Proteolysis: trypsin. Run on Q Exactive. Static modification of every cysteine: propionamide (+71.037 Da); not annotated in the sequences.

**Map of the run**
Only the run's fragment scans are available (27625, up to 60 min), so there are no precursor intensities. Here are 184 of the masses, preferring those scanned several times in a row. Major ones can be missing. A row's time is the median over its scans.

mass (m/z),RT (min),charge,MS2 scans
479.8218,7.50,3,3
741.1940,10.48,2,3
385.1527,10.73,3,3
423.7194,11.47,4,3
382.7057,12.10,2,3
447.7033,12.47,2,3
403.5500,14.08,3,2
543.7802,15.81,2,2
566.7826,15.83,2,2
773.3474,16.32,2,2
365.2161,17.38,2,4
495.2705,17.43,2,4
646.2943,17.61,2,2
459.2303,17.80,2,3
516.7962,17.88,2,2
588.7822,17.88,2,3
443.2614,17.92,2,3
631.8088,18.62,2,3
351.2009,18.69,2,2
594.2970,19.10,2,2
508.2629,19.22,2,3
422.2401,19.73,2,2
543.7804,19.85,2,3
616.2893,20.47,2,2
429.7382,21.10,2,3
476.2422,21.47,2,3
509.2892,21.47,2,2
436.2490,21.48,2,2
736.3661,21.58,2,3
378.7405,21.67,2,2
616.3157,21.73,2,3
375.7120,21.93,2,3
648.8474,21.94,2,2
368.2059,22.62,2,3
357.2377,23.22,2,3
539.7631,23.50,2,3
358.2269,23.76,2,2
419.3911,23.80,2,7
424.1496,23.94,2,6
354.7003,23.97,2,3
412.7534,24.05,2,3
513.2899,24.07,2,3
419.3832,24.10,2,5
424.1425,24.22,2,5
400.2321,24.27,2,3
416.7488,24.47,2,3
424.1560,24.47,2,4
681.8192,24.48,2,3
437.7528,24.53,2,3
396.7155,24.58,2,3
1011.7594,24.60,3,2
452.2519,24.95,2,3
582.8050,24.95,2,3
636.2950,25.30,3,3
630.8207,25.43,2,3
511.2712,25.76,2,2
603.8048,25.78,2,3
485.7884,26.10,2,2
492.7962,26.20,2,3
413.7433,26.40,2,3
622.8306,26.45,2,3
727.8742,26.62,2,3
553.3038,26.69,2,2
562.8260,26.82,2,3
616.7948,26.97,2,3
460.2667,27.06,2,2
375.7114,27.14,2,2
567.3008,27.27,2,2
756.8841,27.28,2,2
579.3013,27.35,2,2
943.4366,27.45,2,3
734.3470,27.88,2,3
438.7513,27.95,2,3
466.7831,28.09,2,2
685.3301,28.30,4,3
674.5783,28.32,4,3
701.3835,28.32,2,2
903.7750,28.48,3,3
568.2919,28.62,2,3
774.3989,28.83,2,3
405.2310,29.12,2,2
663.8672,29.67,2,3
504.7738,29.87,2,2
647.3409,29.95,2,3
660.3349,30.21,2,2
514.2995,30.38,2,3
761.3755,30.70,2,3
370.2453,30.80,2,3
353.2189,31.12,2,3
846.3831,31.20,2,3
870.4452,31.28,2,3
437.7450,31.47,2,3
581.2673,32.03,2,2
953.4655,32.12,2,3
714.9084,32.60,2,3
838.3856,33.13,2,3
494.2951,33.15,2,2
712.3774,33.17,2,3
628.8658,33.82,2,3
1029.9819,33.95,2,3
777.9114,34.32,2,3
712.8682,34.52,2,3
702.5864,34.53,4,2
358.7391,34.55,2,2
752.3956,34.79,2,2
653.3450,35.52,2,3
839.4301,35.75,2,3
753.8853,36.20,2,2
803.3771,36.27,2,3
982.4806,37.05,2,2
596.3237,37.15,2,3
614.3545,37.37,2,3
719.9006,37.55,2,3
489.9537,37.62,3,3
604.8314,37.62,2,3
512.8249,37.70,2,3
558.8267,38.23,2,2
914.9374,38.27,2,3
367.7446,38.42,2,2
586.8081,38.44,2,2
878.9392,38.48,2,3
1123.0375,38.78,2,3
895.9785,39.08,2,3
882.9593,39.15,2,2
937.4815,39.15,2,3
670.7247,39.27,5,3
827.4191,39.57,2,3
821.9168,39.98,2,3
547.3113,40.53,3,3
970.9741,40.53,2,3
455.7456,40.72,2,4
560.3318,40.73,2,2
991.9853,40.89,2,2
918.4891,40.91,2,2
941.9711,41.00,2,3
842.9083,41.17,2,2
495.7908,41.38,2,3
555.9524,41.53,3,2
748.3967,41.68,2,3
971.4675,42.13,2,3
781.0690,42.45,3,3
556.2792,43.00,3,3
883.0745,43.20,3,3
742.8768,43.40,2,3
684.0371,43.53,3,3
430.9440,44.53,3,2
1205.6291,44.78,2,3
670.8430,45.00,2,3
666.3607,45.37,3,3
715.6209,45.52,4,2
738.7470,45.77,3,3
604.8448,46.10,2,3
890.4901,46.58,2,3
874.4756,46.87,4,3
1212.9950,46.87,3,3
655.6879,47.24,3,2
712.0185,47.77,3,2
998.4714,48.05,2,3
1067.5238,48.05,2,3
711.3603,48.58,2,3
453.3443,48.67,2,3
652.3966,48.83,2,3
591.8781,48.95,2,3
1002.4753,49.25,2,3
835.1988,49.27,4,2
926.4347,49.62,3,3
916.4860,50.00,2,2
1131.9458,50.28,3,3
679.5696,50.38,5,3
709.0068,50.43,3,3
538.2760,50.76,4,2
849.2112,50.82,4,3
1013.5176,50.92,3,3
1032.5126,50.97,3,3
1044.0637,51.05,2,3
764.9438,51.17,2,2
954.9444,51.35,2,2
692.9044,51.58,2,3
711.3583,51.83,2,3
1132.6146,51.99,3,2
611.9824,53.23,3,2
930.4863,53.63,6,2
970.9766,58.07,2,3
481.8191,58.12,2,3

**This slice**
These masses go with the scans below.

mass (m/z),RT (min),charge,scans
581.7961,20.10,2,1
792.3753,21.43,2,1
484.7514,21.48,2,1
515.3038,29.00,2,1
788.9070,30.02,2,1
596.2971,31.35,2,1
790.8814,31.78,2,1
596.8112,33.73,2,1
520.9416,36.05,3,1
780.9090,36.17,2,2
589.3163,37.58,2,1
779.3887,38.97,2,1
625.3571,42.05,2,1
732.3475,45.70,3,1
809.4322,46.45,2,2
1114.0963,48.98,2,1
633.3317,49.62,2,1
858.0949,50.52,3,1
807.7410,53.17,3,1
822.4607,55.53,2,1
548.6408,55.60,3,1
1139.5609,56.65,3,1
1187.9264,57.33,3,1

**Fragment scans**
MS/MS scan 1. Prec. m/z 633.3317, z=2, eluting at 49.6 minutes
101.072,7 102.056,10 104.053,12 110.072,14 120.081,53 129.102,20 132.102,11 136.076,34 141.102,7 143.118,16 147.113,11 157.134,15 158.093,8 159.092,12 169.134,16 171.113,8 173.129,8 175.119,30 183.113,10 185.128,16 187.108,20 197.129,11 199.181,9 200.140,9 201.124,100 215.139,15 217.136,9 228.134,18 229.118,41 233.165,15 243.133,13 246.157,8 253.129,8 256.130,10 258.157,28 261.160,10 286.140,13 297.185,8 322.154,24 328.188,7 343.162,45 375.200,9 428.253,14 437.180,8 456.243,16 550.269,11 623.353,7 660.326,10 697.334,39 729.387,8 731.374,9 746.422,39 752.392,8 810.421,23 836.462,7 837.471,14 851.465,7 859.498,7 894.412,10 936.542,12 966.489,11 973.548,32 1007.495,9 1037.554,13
Identified fragments:
175.119	y1 +R
322.154	y2 +M[Oxidation]
437.180	y3 +D
550.269	y4 +I
697.334	y5 +F
810.421	y6 +I
1037.554	y9 +GGL
229.118	b2 +DL
286.140	b3 +G
343.162	b4 +G
456.243	b5 +L
158.093	y1-NH3
258.157	y2-CH4SO
746.422	y6-CH4SO
973.548	y9-CH4SO
201.124	a2
428.253	a5
143.118	internal LG-CO
171.113	internal LG
228.134	internal LGG
233.165	internal IF-CO
261.160	internal IF
104.053	Imm-M
120.081	Imm-F
Top candidate: DLGGLIFIDM[Oxidation]R [99%]

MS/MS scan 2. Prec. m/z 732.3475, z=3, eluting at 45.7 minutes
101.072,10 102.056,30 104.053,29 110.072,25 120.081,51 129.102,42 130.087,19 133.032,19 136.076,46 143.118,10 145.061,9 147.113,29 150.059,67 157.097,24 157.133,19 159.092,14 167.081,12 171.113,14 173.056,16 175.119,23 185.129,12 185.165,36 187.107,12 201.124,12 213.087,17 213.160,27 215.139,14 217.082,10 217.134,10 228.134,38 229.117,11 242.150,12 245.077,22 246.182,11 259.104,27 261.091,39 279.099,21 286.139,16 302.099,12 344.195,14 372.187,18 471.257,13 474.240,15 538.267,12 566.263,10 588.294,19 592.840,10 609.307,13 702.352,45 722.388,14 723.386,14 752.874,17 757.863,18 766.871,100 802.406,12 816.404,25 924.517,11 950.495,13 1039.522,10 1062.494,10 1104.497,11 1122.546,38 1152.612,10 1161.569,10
Identified fragments:
150.059	y1 +M
279.099	y2 +E
145.061	b2 +SG
259.104	b3 +N
372.187	b4 +I
471.257	b5 +V
588.294	b11++
702.352	b13++ +LD
766.871	b14++ +E
816.404	b15++ +V
261.091	y2-H2O
757.863	b14-H2O++
344.195	a4
286.139	internal LGD
302.099	internal GDE
102.056	Imm-E
104.053	Imm-M
110.072	Imm-H
Top candidate: SGNIVLHTDHTLDEVLGDEM [99%]

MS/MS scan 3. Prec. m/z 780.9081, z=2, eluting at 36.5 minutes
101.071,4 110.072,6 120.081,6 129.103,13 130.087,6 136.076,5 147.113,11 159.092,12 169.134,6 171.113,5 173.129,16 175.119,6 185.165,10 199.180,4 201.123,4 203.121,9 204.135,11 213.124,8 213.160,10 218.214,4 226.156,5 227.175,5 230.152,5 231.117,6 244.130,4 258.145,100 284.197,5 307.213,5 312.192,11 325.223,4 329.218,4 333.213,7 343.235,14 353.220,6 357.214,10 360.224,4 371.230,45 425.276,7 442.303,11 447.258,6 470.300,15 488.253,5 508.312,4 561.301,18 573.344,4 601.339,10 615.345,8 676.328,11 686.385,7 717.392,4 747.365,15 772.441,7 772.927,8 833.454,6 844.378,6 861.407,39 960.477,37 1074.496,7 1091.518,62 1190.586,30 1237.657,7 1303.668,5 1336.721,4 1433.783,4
Identified fragments:
147.113	y1 +K
333.213	y3 +SV
447.258	y4 +N
561.301	y5 +N
676.328	y6 +D
747.365	y7 +A
861.407	y8 +N
960.477	y9 +V
1091.518	y10 +M
1190.586	y11 +V
1303.668	y12 +L
258.145	b3 +SGL
371.230	b4 +L
470.300	b5 +V
601.339	b6 +M
129.103	y1-H2O
130.087	y1-NH3
844.378	y8-NH3
1074.496	y10-NH3
353.220	b4-H2O
230.152	a3
343.235	a4
442.303	a5
573.344	a6
171.113	internal GL
185.165	internal LV-CO
199.180	internal LL-CO
203.121	internal VM-CO
213.160	internal LV
227.175	internal LL
231.117	internal VM
284.197	internal GLL
Top candidate: SGLLVMVNADNNSVK [99%]

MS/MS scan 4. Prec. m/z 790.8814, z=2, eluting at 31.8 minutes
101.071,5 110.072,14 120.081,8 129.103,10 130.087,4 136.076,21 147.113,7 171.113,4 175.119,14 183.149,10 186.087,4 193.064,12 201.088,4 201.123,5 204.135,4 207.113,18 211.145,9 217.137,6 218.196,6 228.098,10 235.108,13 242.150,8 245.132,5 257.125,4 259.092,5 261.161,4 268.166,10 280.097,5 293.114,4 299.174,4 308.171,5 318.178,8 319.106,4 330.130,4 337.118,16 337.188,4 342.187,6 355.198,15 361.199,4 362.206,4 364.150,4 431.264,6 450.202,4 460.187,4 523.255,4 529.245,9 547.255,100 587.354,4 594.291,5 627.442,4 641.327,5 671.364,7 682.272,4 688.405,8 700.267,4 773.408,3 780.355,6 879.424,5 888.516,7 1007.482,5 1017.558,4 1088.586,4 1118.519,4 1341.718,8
Identified fragments:
147.113	y1 +K
523.255	y5
594.291	y6 +A
780.355	y8 +AD
879.424	y9 +V
1007.482	y10 +Q
129.103	y1-H2O
130.087	y1-NH3
1118.519	y11-NH3
101.071	Imm-Q
Top candidate: GCTLQQVADASGMTK [85%]; alternatively another sequence or form [15%]
Probable co-eluting peptide: AYEEAETVTGVINGK, 2+, precursor 790.90. Ions: y2 204.135, b2 235.108, y3 318.178, b3 364.150, y4 431.264, y6 587.354, y9 888.516, y10 1017.558

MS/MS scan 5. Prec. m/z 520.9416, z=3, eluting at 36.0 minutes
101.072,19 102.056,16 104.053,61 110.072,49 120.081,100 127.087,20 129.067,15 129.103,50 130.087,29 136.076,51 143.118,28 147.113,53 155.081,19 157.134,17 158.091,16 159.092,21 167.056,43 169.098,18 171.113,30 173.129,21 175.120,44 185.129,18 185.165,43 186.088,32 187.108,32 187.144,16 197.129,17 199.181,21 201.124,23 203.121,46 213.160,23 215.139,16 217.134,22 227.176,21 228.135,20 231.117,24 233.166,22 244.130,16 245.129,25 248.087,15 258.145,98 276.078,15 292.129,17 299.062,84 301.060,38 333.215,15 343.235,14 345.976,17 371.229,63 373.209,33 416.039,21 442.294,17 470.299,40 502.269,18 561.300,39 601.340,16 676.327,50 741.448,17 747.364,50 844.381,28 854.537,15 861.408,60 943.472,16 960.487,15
Same neutral mass as scan 3, at another charge and at about the same time. Recurring here: that scan's b5, b6, y1, y3, y5, y6, y7 and y8.
Identified fragments:
147.113	y1 +K
333.215	y3 +SV
561.300	y5 +NN
676.327	y6 +D
747.364	y7 +A
861.408	y8 +N
258.145	b3 +SGL
371.229	b4 +L
470.299	b5 +V
601.340	b6 +M
129.103	y1-H2O
130.087	y1-NH3
844.381	y8-NH3
343.235	a4
104.053	Imm-M
Top candidate: SGLLVMVNADNNSVK [99%]

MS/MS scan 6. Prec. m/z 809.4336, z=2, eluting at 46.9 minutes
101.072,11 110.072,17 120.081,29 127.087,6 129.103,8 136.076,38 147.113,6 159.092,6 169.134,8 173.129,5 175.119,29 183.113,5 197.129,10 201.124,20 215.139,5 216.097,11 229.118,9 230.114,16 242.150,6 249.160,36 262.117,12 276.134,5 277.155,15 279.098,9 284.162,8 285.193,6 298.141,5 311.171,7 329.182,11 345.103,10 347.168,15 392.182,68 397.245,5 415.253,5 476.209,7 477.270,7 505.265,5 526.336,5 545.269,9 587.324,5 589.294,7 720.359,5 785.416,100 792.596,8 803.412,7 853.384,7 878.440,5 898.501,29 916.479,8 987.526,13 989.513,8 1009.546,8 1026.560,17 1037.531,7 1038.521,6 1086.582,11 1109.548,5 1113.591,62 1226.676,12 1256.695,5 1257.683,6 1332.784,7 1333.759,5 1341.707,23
Identified fragments:
175.119	y1 +R
347.168	y3 +GD
476.209	y4 +E
589.294	y5 +L
785.416	y7 +PV
898.501	y8 +L
1026.560	y9 +Q
1113.591	y10 +S
1226.676	y11 +I
1341.707	y12 +D
277.155	b2 +LY
392.182	b3 +D
505.265	b4 +I
720.359	b6 +SQ
249.160	a2
477.270	a4
169.134	internal PV-CO
173.129	internal IS-CO
183.113	internal IS-H2O
197.129	internal PV
201.124	internal IS
216.097	internal SQ
229.118	internal DI
242.150	internal QL
279.098	internal YD
311.171	internal ISQ-H2O
329.182	internal ISQ
101.072	Imm-Q
136.076	Imm-Y
Top candidate: LYDISQLPVLEGDR [99%]

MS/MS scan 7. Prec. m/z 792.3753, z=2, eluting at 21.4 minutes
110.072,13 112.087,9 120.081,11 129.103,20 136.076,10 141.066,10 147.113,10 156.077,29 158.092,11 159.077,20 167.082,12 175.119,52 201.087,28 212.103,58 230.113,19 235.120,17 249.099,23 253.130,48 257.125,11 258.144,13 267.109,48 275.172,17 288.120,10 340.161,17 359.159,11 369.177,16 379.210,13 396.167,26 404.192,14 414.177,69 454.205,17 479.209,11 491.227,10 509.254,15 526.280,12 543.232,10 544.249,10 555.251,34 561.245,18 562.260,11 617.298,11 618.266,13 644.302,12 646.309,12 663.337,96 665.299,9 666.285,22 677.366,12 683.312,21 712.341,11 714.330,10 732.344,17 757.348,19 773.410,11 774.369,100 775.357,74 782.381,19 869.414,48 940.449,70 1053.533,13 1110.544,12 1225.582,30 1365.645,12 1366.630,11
Identified fragments:
147.113	y1 +K
732.344	y7
869.414	y8 +H
1225.582	y11 +EAR
359.159	b3 +DKD
129.103	y1-H2O
258.144	y2-H2O
714.330	y7-H2O
110.072	Imm-H
112.087	Imm-R-NH3
Top candidate: DKDEARHAAAQDEK [25%]; alternatively another sequence or form [75%]

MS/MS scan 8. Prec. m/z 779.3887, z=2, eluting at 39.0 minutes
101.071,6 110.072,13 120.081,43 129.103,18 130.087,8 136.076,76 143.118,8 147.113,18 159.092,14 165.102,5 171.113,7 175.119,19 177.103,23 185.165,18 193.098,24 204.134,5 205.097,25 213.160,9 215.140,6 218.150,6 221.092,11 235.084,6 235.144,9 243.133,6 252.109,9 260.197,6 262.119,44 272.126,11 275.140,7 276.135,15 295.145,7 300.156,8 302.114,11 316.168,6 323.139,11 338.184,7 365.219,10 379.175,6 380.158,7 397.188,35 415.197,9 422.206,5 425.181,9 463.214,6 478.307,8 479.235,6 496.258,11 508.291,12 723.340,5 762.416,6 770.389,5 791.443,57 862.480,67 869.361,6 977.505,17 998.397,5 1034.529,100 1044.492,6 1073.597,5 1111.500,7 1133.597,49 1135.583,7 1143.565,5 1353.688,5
Identified fragments:
175.119	y1 +R
338.184	y2 +Y
508.291	y4 +GI
791.443	y7 +PSV
862.480	y8 +A
977.505	y9 +D
1034.529	y10 +G
1133.597	y11 +V
1353.688	y13 +GY
205.097	b2 +GF
262.119	b3 +G
425.181	b4 +Y
177.103	a2
397.188	a4
770.389	precursor-H2O++
143.118	internal GI-CO
171.113	internal GI
193.098	internal GY-CO
221.092	internal GY
272.126	internal VGD
120.081	Imm-F
136.076	Imm-Y
Top candidate: GFGYVGDAPSVGIYR [99%]

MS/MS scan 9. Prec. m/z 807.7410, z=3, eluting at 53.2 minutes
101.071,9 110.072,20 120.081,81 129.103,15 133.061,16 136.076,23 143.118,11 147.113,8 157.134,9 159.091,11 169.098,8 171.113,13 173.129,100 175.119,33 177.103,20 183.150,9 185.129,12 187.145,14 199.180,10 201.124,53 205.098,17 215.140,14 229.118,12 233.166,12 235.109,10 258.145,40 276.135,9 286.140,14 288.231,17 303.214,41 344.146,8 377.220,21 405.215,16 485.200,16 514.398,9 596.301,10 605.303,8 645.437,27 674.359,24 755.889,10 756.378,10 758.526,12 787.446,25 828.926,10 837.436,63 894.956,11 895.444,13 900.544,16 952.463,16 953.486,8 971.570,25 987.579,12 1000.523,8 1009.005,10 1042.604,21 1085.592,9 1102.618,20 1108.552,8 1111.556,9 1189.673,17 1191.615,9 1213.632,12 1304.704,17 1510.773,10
Identified fragments:
175.119	y1 +R
303.214	y2 +K
674.359	y6
787.446	y7 +L
971.570	y9 +AL
1042.604	y10 +A
1189.673	y11 +F
1304.704	y12 +D
837.436	y16++
894.956	y17++ +D
952.463	y18++ +D
1009.005	y19++ +I
201.124	b2 +SI
258.145	b3 +G
405.215	b4 +F
828.926	y16-NH3++
173.129	a2
377.220	a4
143.118	internal IG-CO
157.134	internal AL-CO
171.113	internal IG
177.103	internal GF-CO
185.129	internal AL
205.098	internal GF
229.118	internal ID
344.146	internal IDD
485.200	internal PSNAD
120.081	Imm-F
Top candidate: SIGFIDDPSNADFAALLNAADKR [99%]

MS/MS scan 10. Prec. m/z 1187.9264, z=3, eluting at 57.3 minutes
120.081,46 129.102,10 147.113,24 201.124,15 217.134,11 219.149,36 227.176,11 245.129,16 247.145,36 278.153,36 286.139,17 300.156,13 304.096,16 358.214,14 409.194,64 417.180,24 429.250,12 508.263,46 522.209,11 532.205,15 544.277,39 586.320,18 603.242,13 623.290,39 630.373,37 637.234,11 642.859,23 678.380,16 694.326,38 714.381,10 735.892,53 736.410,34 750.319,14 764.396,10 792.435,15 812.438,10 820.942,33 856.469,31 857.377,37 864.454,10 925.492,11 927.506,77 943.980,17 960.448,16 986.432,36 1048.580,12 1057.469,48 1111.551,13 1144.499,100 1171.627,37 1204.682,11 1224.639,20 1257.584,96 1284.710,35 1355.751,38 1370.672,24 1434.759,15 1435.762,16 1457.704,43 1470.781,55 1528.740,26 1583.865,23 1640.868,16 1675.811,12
Identified fragments:
147.113	y1 +K
278.153	y2 +M
409.194	y3 +M
508.263	y4 +V
623.290	y5 +D
694.326	y6 +A
986.432	y8 +EY
1057.469	y9 +A
1144.499	y10 +S
1257.584	y11 +L
1370.672	y12 +I
1457.704	y13 +S
1528.740	y14 +A
1675.811	y15 +F
247.145	b2 +FV
630.373	b5 +LNR
856.469	b7 +PE
927.506	b8 +A
1171.627	b10 +PF
586.320	b10++
1284.710	b11 +L
642.859	b11++
1355.751	b12 +A
678.380	b12++
1470.781	b13 +D
735.892	b13++
1583.865	b14 +L
792.435	b14++
1640.868	b15 +G
820.942	b15++
943.980	b17++ +MD
129.102	y1-H2O
812.438	b15-NH3++
219.149	a2
201.124	internal SI
217.134	internal PF-CO
227.176	internal IL
245.129	internal PF
286.139	internal DLG
300.156	internal LAD
304.096	internal GMD
358.214	internal PFL
417.180	internal DLGM
429.250	internal APFL
544.277	internal PFLAD
120.081	Imm-F
Top candidate: FVLNRPEAPFLADLGMDFASILSAEYADVMMK [99%]

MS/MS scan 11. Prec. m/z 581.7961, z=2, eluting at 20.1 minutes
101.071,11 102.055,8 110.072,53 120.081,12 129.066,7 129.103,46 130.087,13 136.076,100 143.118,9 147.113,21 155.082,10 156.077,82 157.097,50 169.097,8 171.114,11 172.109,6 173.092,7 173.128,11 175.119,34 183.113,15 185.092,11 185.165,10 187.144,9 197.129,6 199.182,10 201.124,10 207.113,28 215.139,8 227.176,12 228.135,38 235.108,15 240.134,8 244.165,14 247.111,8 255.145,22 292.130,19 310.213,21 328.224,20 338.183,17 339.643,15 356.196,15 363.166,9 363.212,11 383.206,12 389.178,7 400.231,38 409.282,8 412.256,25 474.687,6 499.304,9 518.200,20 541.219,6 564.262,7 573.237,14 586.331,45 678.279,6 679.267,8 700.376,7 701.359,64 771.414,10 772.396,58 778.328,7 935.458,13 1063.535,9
Identified fragments:
175.119	y1 +R
400.231	y4 +PAG
499.304	y5 +V
586.331	y6 +S
701.359	y7 +N[Deamidated]
772.396	y8 +A
935.458	y9 +Y
157.097	b2 +VG
228.135	b3 +A
383.206	y4-NH3
129.103	a2
101.071	internal GA-CO
129.066	internal GA
169.097	internal PA
197.129	internal VP
207.113	internal AY-CO
235.108	internal AY
292.130	internal GAY
363.166	internal GAYA
136.076	Imm-Y
Top candidate: VGAYAN[Deamidated]SVPAGR [99%]

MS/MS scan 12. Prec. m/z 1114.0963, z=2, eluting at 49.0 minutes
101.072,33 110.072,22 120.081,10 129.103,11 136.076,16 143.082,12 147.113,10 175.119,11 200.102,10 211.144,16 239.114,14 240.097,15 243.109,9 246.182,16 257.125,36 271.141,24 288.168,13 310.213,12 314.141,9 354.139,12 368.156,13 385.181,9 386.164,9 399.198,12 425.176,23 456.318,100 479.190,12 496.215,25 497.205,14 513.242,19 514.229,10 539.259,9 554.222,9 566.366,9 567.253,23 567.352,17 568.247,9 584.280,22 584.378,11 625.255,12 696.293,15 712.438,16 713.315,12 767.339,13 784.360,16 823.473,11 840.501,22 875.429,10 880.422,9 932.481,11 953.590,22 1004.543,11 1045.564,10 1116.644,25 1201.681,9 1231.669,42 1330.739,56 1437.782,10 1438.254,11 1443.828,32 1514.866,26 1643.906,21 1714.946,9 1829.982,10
Identified fragments:
147.113	y1 +K
246.182	y2 +V
456.318	y4 +PL
584.378	y5 +Q
712.438	y6 +Q
840.501	y7 +Q
953.590	y8 +L
1116.644	y9 +Y
1231.669	y10 +D
1330.739	y11 +V
1443.828	y12 +I
1514.866	y13 +A
1643.906	y14 +E
1714.946	y15 +A
143.082	b2 +AA
271.141	b3 +Q
399.198	b4 +Q
513.242	b5 +N
584.280	b6 +A
713.315	b7 +E
784.360	b8 +A
129.103	y1-H2O
567.352	y5-NH3
823.473	y7-NH3
496.215	b5-NH3
567.253	b6-NH3
696.293	b7-NH3
767.339	b8-NH3
880.422	b9-NH3
200.102	internal AQ
211.144	internal PL
243.109	internal QN
257.125	internal QQ
310.213	internal PLV
385.181	internal QQQ
101.072	Imm-Q
136.076	Imm-Y
Top candidate: AAQQNAEAIVDYLQQQPLVK [99%]

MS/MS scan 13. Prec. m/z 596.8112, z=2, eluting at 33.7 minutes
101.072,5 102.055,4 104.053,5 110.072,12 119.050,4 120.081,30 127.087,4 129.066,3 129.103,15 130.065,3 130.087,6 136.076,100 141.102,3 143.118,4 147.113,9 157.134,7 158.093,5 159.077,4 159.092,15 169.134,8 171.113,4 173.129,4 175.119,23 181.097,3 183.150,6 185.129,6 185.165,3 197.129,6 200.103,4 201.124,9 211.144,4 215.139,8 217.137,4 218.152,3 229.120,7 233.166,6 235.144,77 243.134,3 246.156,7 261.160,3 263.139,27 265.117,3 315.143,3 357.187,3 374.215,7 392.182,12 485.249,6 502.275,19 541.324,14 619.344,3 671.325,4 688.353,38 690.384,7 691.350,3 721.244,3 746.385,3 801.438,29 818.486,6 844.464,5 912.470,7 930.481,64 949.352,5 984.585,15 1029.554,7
Identified fragments:
175.119	y1 +R
246.156	y2 +A
374.215	y3 +Q
502.275	y4 +Q
688.353	y5 +W
801.438	y6 +L
930.481	y7 +E
1029.554	y8 +V
263.139	b2 +YV
392.182	b3 +E
691.350	b5 +LW
158.093	y1-NH3
357.187	y3-NH3
485.249	y4-NH3
671.325	y5-NH3
912.470	y7-H2O
235.144	a2
200.103	internal QA
201.124	internal VE-CO
215.139	internal EL-CO
229.120	internal VE
243.134	internal EL
101.072	Imm-Q
102.055	Imm-E
136.076	Imm-Y
159.092	Imm-W
Top candidate: YVELWQQAR [99%]

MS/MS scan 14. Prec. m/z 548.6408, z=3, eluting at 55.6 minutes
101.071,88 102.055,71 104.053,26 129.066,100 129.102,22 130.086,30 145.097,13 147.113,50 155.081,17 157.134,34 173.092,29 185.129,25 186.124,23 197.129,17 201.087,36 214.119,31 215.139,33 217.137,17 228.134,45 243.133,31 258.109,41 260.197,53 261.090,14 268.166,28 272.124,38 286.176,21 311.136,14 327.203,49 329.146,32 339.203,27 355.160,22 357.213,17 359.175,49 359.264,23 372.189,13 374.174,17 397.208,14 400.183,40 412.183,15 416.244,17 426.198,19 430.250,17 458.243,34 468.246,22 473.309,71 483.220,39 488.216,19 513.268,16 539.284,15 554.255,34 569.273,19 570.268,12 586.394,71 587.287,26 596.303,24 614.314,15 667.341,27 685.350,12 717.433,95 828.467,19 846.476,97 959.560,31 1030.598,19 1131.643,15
Identified fragments:
147.113	y1 +K
260.197	y2 +I
359.264	y3 +V
473.309	y4 +N
586.394	y5 +I
717.433	y6 +M
846.476	y7 +E
959.560	y8 +L
1030.598	y9 +A
1131.643	y10 +T
129.066	b2 +GA
258.109	b3 +E
329.146	b4 +A
400.183	b5 +A
513.268	b6 +L
614.314	b7 +T
685.350	b8 +A
129.102	y1-H2O
130.086	y1-NH3
828.467	y7-H2O
311.136	b4-H2O
596.303	b7-H2O
667.341	b8-H2O
101.071	a2
372.189	a5
145.097	internal TA-CO
155.081	internal TA-H2O
157.134	internal AL-CO
173.092	internal TA
185.129	internal AL
186.124	internal NV-CO
197.129	internal LT-H2O
201.087	internal AE
214.119	internal NV
215.139	internal LT
228.134	internal IN
243.133	internal LE
261.090	internal EM
268.166	internal ALT-H2O
272.124	internal AEA
286.176	internal ALT
327.203	internal INV
357.213	internal AALT
359.175	internal MIN
374.174	internal LEM
458.243	internal MINV
488.216	internal EMIN
102.055	Imm-E
104.053	Imm-M
Top candidate: GAEAALTALEMINVIK [99%]

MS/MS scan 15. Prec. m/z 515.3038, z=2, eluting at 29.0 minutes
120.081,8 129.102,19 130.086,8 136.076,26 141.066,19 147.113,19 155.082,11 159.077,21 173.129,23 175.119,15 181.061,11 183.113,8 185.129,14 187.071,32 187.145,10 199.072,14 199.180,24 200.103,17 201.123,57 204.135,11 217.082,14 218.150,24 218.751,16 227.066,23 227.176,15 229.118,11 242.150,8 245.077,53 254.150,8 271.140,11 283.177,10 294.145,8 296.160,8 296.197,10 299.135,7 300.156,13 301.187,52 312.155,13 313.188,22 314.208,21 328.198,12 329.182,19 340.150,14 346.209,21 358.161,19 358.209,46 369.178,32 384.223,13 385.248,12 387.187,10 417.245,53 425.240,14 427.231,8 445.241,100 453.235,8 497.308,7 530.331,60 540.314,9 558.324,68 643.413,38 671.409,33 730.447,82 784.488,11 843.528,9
Identified fragments:
147.113	y1 +K
218.150	y2 +A
346.209	y3 +Q
417.245	y4 +A
530.331	y5 +I
643.413	y6 +I
730.447	y7 +S
843.528	y8 +I
187.071	b2 +AD
300.156	b3 +I
387.187	b4 +S
129.102	y1-H2O
130.086	y1-NH3
201.123	y2-NH3
328.198	y3-H2O
329.182	y3-NH3
369.178	b4-H2O
159.077	a2
271.140	internal AQA
296.197	internal ISI-H2O
313.188	internal IAQ
314.208	internal ISI
384.223	internal IAQA
Top candidate: ADISIIAQAK [99%]
Probable co-eluting peptide: EDLLISGPGK, 2+, precursor 514.79. Ions: y2 204.135, b2 245.077, y3 301.187, b3 358.161, y4 358.209, y5 445.241, y6 558.324, y7 671.409, y8 784.488

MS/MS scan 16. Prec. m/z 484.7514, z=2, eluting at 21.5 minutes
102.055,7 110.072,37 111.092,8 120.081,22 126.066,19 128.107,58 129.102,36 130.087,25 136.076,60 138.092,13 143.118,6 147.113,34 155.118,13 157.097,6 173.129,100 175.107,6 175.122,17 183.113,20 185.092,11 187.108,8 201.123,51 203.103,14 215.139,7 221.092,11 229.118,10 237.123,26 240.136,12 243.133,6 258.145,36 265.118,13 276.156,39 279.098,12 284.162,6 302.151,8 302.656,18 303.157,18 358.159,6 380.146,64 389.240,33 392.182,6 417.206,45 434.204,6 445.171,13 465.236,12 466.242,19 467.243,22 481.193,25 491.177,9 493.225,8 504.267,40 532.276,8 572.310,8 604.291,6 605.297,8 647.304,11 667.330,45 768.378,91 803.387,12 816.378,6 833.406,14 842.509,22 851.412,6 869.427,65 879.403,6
Identified fragments:
147.113	y1 +K
276.156	y2 +E
389.240	y3 +I
504.267	y4 +D
667.330	y5 +Y
768.378	y6 +T
869.427	y7 +T
201.123	b2 +VT
465.236	b4 +TY
129.102	y1-H2O
130.087	y1-NH3
258.145	y2-H2O
851.412	y7-H2O
183.113	b2-H2O
284.162	b3-H2O
173.129	a2
175.107	internal TT-CO
185.092	internal TT-H2O
203.103	internal TT
215.139	internal IE-CO
229.118	internal DI
237.123	internal TY-CO
243.133	internal IE
265.118	internal TY
279.098	internal YD
358.159	internal DIE
380.146	internal TYD
392.182	internal YDI
481.193	internal TTYD
102.055	Imm-E
136.076	Imm-Y
Top candidate: VTTYDIEK [99%]

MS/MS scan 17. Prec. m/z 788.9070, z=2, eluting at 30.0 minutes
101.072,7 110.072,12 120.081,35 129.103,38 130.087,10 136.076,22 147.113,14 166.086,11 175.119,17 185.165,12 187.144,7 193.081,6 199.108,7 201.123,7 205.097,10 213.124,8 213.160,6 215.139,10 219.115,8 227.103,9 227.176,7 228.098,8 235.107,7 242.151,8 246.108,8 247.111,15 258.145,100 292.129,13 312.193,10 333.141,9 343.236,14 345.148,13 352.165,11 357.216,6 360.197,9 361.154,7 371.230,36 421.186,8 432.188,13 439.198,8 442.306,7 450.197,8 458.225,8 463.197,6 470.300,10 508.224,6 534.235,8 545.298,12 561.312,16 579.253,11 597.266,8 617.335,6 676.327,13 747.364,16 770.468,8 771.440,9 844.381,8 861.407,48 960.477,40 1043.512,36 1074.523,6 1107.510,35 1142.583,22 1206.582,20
Relative to scan 5, this peptide measures about 16.00 Da heavier. Shared peaks include that scan's b3, b4, b5, y1, y6, y7 and y8. Shifted by that mass: scan 5's b6 to 617.335.
Identified fragments:
147.113	y1 +K
676.327	y6
747.364	y7 +A
861.407	y8 +N
960.477	y9 +V
1107.510	y10 +M[Oxidation]
1206.582	y11 +V
258.145	b3 +SGL
371.230	b4 +L
470.300	b5 +V
617.335	b6 +M[Oxidation]
129.103	y1-H2O
130.087	y1-NH3
844.381	y8-NH3
1043.512	y10-CH4SO
1142.583	y11-CH4SO
343.236	a4
442.306	a5
360.197	internal LVM[Oxidation]
361.154	internal M[Oxidation]VN
Top candidate: SGLLVM[Oxidation]VNADNNSVK [99%]

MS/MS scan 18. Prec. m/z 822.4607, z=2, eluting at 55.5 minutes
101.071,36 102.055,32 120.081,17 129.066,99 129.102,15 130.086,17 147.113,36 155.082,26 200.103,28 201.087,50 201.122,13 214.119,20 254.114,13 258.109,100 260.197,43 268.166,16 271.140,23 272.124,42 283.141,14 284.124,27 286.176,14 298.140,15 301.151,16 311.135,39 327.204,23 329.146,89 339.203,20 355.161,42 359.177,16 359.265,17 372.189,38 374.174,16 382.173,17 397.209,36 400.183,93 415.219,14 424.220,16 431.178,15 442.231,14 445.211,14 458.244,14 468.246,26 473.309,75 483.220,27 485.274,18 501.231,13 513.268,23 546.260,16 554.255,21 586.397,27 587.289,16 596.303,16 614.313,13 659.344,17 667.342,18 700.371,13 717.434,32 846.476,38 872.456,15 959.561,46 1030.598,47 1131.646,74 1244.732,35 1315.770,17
Same neutral mass as scan 14, in a different charge state and at about the same time. Shared peaks include scan 14's y3, y4, y5, y6, y7, y8, y9 and y10.
Identified fragments:
147.113	y1 +K
260.197	y2 +I
359.265	y3 +V
473.309	y4 +N
586.397	y5 +I
717.434	y6 +M
846.476	y7 +E
959.561	y8 +L
1030.598	y9 +A
1131.646	y10 +T
1244.732	y11 +L
1315.770	y12 +A
129.066	b2 +GA
258.109	b3 +E
329.146	b4 +A
400.183	b5 +A
513.268	b6 +L
614.313	b7 +T
129.102	y1-H2O
130.086	y1-NH3
311.135	b4-H2O
382.173	b5-H2O
596.303	b7-H2O
667.342	b8-H2O
101.071	a2
301.151	a4
372.189	a5
485.274	a6
201.087	internal AE
214.119	internal NV
254.114	internal AEA-H2O
268.166	internal ALT-H2O
272.124	internal AEA
286.176	internal ALT
327.204	internal INV
359.177	internal MIN
374.174	internal LEM
415.219	internal TALE
445.211	internal ALEM
458.244	internal MINV
102.055	Imm-E
Top candidate: GAEAALTALEMINVIK [99%]

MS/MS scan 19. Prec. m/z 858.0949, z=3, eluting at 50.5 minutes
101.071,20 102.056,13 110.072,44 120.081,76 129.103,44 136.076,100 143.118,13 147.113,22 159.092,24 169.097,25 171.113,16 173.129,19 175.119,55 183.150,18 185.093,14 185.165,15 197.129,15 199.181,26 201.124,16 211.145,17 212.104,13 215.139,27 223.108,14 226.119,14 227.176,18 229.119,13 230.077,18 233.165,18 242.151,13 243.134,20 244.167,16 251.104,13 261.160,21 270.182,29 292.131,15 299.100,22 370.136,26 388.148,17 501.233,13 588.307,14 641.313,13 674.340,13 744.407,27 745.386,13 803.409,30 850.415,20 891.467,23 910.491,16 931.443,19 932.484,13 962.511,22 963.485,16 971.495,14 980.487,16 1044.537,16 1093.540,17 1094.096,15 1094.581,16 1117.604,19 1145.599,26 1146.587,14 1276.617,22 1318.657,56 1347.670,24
Identified fragments:
175.119	y1 +R
588.307	y5
744.407	y7 +GV
891.467	y8 +F
962.511	y9 +A
1093.540	y10 +M
1318.657	y12 +PQ
230.077	b2 +DN
388.148	b4 +SA
501.233	b5 +L
299.100	b3-H2O
370.136	b4-H2O
971.495	b9-H2O
101.071	Imm-Q
110.072	Imm-H
120.081	Imm-F
Top candidate: DNSALIFIDHQPQMAFGVANIDR [90%]
Probable co-eluting peptide: GVIVAMTLQEAEEAVR, 2+, precursor 858.45. Ions: b3 270.182, y8 931.443, y9 1044.537, y11 1276.617

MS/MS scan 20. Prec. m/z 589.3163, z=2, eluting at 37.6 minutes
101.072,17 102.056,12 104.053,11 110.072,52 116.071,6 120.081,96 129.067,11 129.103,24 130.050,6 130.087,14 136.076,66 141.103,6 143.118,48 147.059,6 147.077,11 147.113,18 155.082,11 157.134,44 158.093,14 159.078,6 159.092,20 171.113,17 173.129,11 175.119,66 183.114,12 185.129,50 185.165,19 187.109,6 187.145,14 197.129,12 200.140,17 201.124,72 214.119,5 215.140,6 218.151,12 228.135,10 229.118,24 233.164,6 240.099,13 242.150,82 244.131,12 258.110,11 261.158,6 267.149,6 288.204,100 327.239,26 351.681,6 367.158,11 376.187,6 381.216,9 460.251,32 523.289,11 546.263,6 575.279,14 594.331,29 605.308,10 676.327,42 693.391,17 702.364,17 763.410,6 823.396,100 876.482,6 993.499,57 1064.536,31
Identified fragments:
175.119	y1 +R
288.204	y2 +L
460.251	y4 +GD
575.279	y5 +D
676.327	y6 +T
823.396	y7 +F
993.499	y9 +GI
1064.536	y10 +A
185.129	b2 +IA
242.150	b3 +G
158.093	y1-NH3
157.134	a2
101.072	internal AG-CO
129.067	internal AG
143.118	internal GI-CO
171.113	internal GI
201.124	internal DL-CO
229.118	internal DL
233.164	internal IF-CO
261.158	internal IF
120.081	Imm-F
Top candidate: IAGIFTDGDLR [99%]

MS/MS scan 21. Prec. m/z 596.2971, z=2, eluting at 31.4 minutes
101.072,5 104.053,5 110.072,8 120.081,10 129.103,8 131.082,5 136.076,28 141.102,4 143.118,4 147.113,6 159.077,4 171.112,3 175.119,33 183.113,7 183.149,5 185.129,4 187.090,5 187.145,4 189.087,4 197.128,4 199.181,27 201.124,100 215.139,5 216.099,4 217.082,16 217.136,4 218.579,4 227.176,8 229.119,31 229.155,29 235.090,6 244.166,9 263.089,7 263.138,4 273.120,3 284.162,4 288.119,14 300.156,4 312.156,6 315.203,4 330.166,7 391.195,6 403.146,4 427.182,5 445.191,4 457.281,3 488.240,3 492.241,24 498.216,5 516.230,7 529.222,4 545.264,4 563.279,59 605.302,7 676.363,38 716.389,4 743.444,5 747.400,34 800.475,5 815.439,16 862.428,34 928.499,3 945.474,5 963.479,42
Identified fragments:
175.119	y1 +R
391.195	y3 +TD
492.241	y4 +T
563.279	y5 +A
676.363	y6 +L
747.400	y7 +A
862.428	y8 +D
963.479	y9 +T
229.119	b2 +DL
330.166	b3 +T
445.191	b4 +D
516.230	b5 +A
273.120	y2-NH3
545.264	y5-H2O
312.156	b3-H2O
427.182	b4-H2O
498.216	b5-H2O
201.124	a2
185.129	internal AL
187.145	internal LT-CO
189.087	internal TD-CO
197.128	internal LT-H2O
215.139	internal LT
217.082	internal TD
288.119	internal TDA
300.156	internal DAL
Top candidate: DLTDALATTDR [99%]

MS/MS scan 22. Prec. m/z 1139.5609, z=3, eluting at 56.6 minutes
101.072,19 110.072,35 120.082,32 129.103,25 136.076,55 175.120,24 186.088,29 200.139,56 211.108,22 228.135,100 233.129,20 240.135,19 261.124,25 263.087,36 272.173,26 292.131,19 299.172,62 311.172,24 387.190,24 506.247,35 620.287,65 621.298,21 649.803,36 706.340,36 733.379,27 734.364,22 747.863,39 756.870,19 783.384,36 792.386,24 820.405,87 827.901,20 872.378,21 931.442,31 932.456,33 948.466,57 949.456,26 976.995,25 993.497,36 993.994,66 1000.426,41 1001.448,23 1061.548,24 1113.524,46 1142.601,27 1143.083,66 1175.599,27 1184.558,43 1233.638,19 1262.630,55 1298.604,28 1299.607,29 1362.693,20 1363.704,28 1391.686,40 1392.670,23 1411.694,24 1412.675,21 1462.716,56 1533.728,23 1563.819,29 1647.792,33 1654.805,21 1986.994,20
Identified fragments:
506.247	y4
620.287	y5 +N
733.379	y6 +L
820.405	y7 +S
948.466	y8 +Q
1061.548	y9 +I
1175.599	y10 +N
1262.630	y11 +S
1391.686	y12 +E
1462.716	y13 +A
1533.728	y14 +A
1647.792	y15 +N
872.378	b7
1000.426	b9 +GA
1113.524	b10 +L
1184.558	b11 +A
1298.604	b12 +N
649.803	b12++
1411.694	b13 +L
706.340	b13++
756.870	b14++ +T
792.386	b15++ +A
1654.805	b16 +A
827.901	b16++
976.995	b19++ +INA
129.103	y1-H2O
387.190	y3-H2O
931.442	y8-NH3
1986.994	y19-NH3
993.497	y19-H2O++
993.994	y19-NH3++
1143.083	y22-NH3++
747.863	b14-H2O++
783.384	b15-H2O++
932.456	b18-H2O++
186.088	internal QG
200.139	internal NL-CO
228.135	internal NL
299.172	internal LAN
101.072	Imm-Q
110.072	Imm-H
120.082	Imm-F
1299.607	b12 isotope
Top candidate: VDMFNHQGALANLTAAINAAESNIQSLNTEEK via the M+2 peak [99%]

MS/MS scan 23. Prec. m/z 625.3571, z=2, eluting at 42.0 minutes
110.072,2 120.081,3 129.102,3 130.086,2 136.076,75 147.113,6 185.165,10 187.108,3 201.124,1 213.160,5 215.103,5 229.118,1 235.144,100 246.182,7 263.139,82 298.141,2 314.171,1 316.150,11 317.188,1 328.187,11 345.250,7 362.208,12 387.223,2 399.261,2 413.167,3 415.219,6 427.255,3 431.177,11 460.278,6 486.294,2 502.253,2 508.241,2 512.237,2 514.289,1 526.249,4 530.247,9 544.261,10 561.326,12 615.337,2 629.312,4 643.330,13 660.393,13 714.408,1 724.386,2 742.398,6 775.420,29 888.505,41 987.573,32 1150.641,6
Identified fragments:
147.113	y1 +K
246.182	y2 +V
345.250	y3 +V
460.278	y4 +D
561.326	y5 +T
660.393	y6 +V
775.420	y7 +D
888.505	y8 +L
987.573	y9 +V
1150.641	y10 +Y
263.139	b2 +VY
362.208	b3 +V
129.102	y1-H2O
130.086	y1-NH3
235.144	a2
185.165	internal VL-CO
187.108	internal DV-CO
201.124	internal VT
213.160	internal VL
215.103	internal DV
229.118	internal LD
298.141	internal DVT-H2O
314.171	internal DVV
316.150	internal DVT
328.187	internal VLD
415.219	internal VTDV
427.255	internal VLDV
431.177	internal DVTD
136.076	Imm-Y
Top candidate: VYVLDVTDVVK [99%]

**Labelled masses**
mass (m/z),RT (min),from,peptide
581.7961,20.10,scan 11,VGAYAN[Deamidated]SVPAGR
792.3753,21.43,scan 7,DKDEARHAAAQDEK (only a guess)
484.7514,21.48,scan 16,VTTYDIEK
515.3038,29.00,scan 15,ADISIIAQAK
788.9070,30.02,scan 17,SGLLVM[Oxidation]VNADNNSVK
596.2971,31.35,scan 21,DLTDALATTDR
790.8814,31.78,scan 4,GCTLQQVADASGMTK
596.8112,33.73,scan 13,YVELWQQAR
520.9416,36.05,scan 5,SGLLVMVNADNNSVK
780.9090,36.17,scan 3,SGLLVMVNADNNSVK
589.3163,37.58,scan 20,IAGIFTDGDLR
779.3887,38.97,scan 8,GFGYVGDAPSVGIYR
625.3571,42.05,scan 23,VYVLDVTDVVK
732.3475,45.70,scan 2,SGNIVLHTDHTLDEVLGDEM
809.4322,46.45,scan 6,LYDISQLPVLEGDR
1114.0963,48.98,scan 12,AAQQNAEAIVDYLQQQPLVK
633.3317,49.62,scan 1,DLGGLIFIDM[Oxidation]R
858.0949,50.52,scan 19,DNSALIFIDHQPQMAFGVANIDR
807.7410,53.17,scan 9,SIGFIDDPSNADFAALLNAADKR
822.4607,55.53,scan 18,GAEAALTALEMINVIK
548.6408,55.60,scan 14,GAEAALTALEMINVIK
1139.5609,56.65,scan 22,VDMFNHQGALANLTAAINAAESNIQSLNTEEK via the M+2 peak
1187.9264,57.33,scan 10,FVLNRPEAPFLADLGMDFASILSAEYADVMMK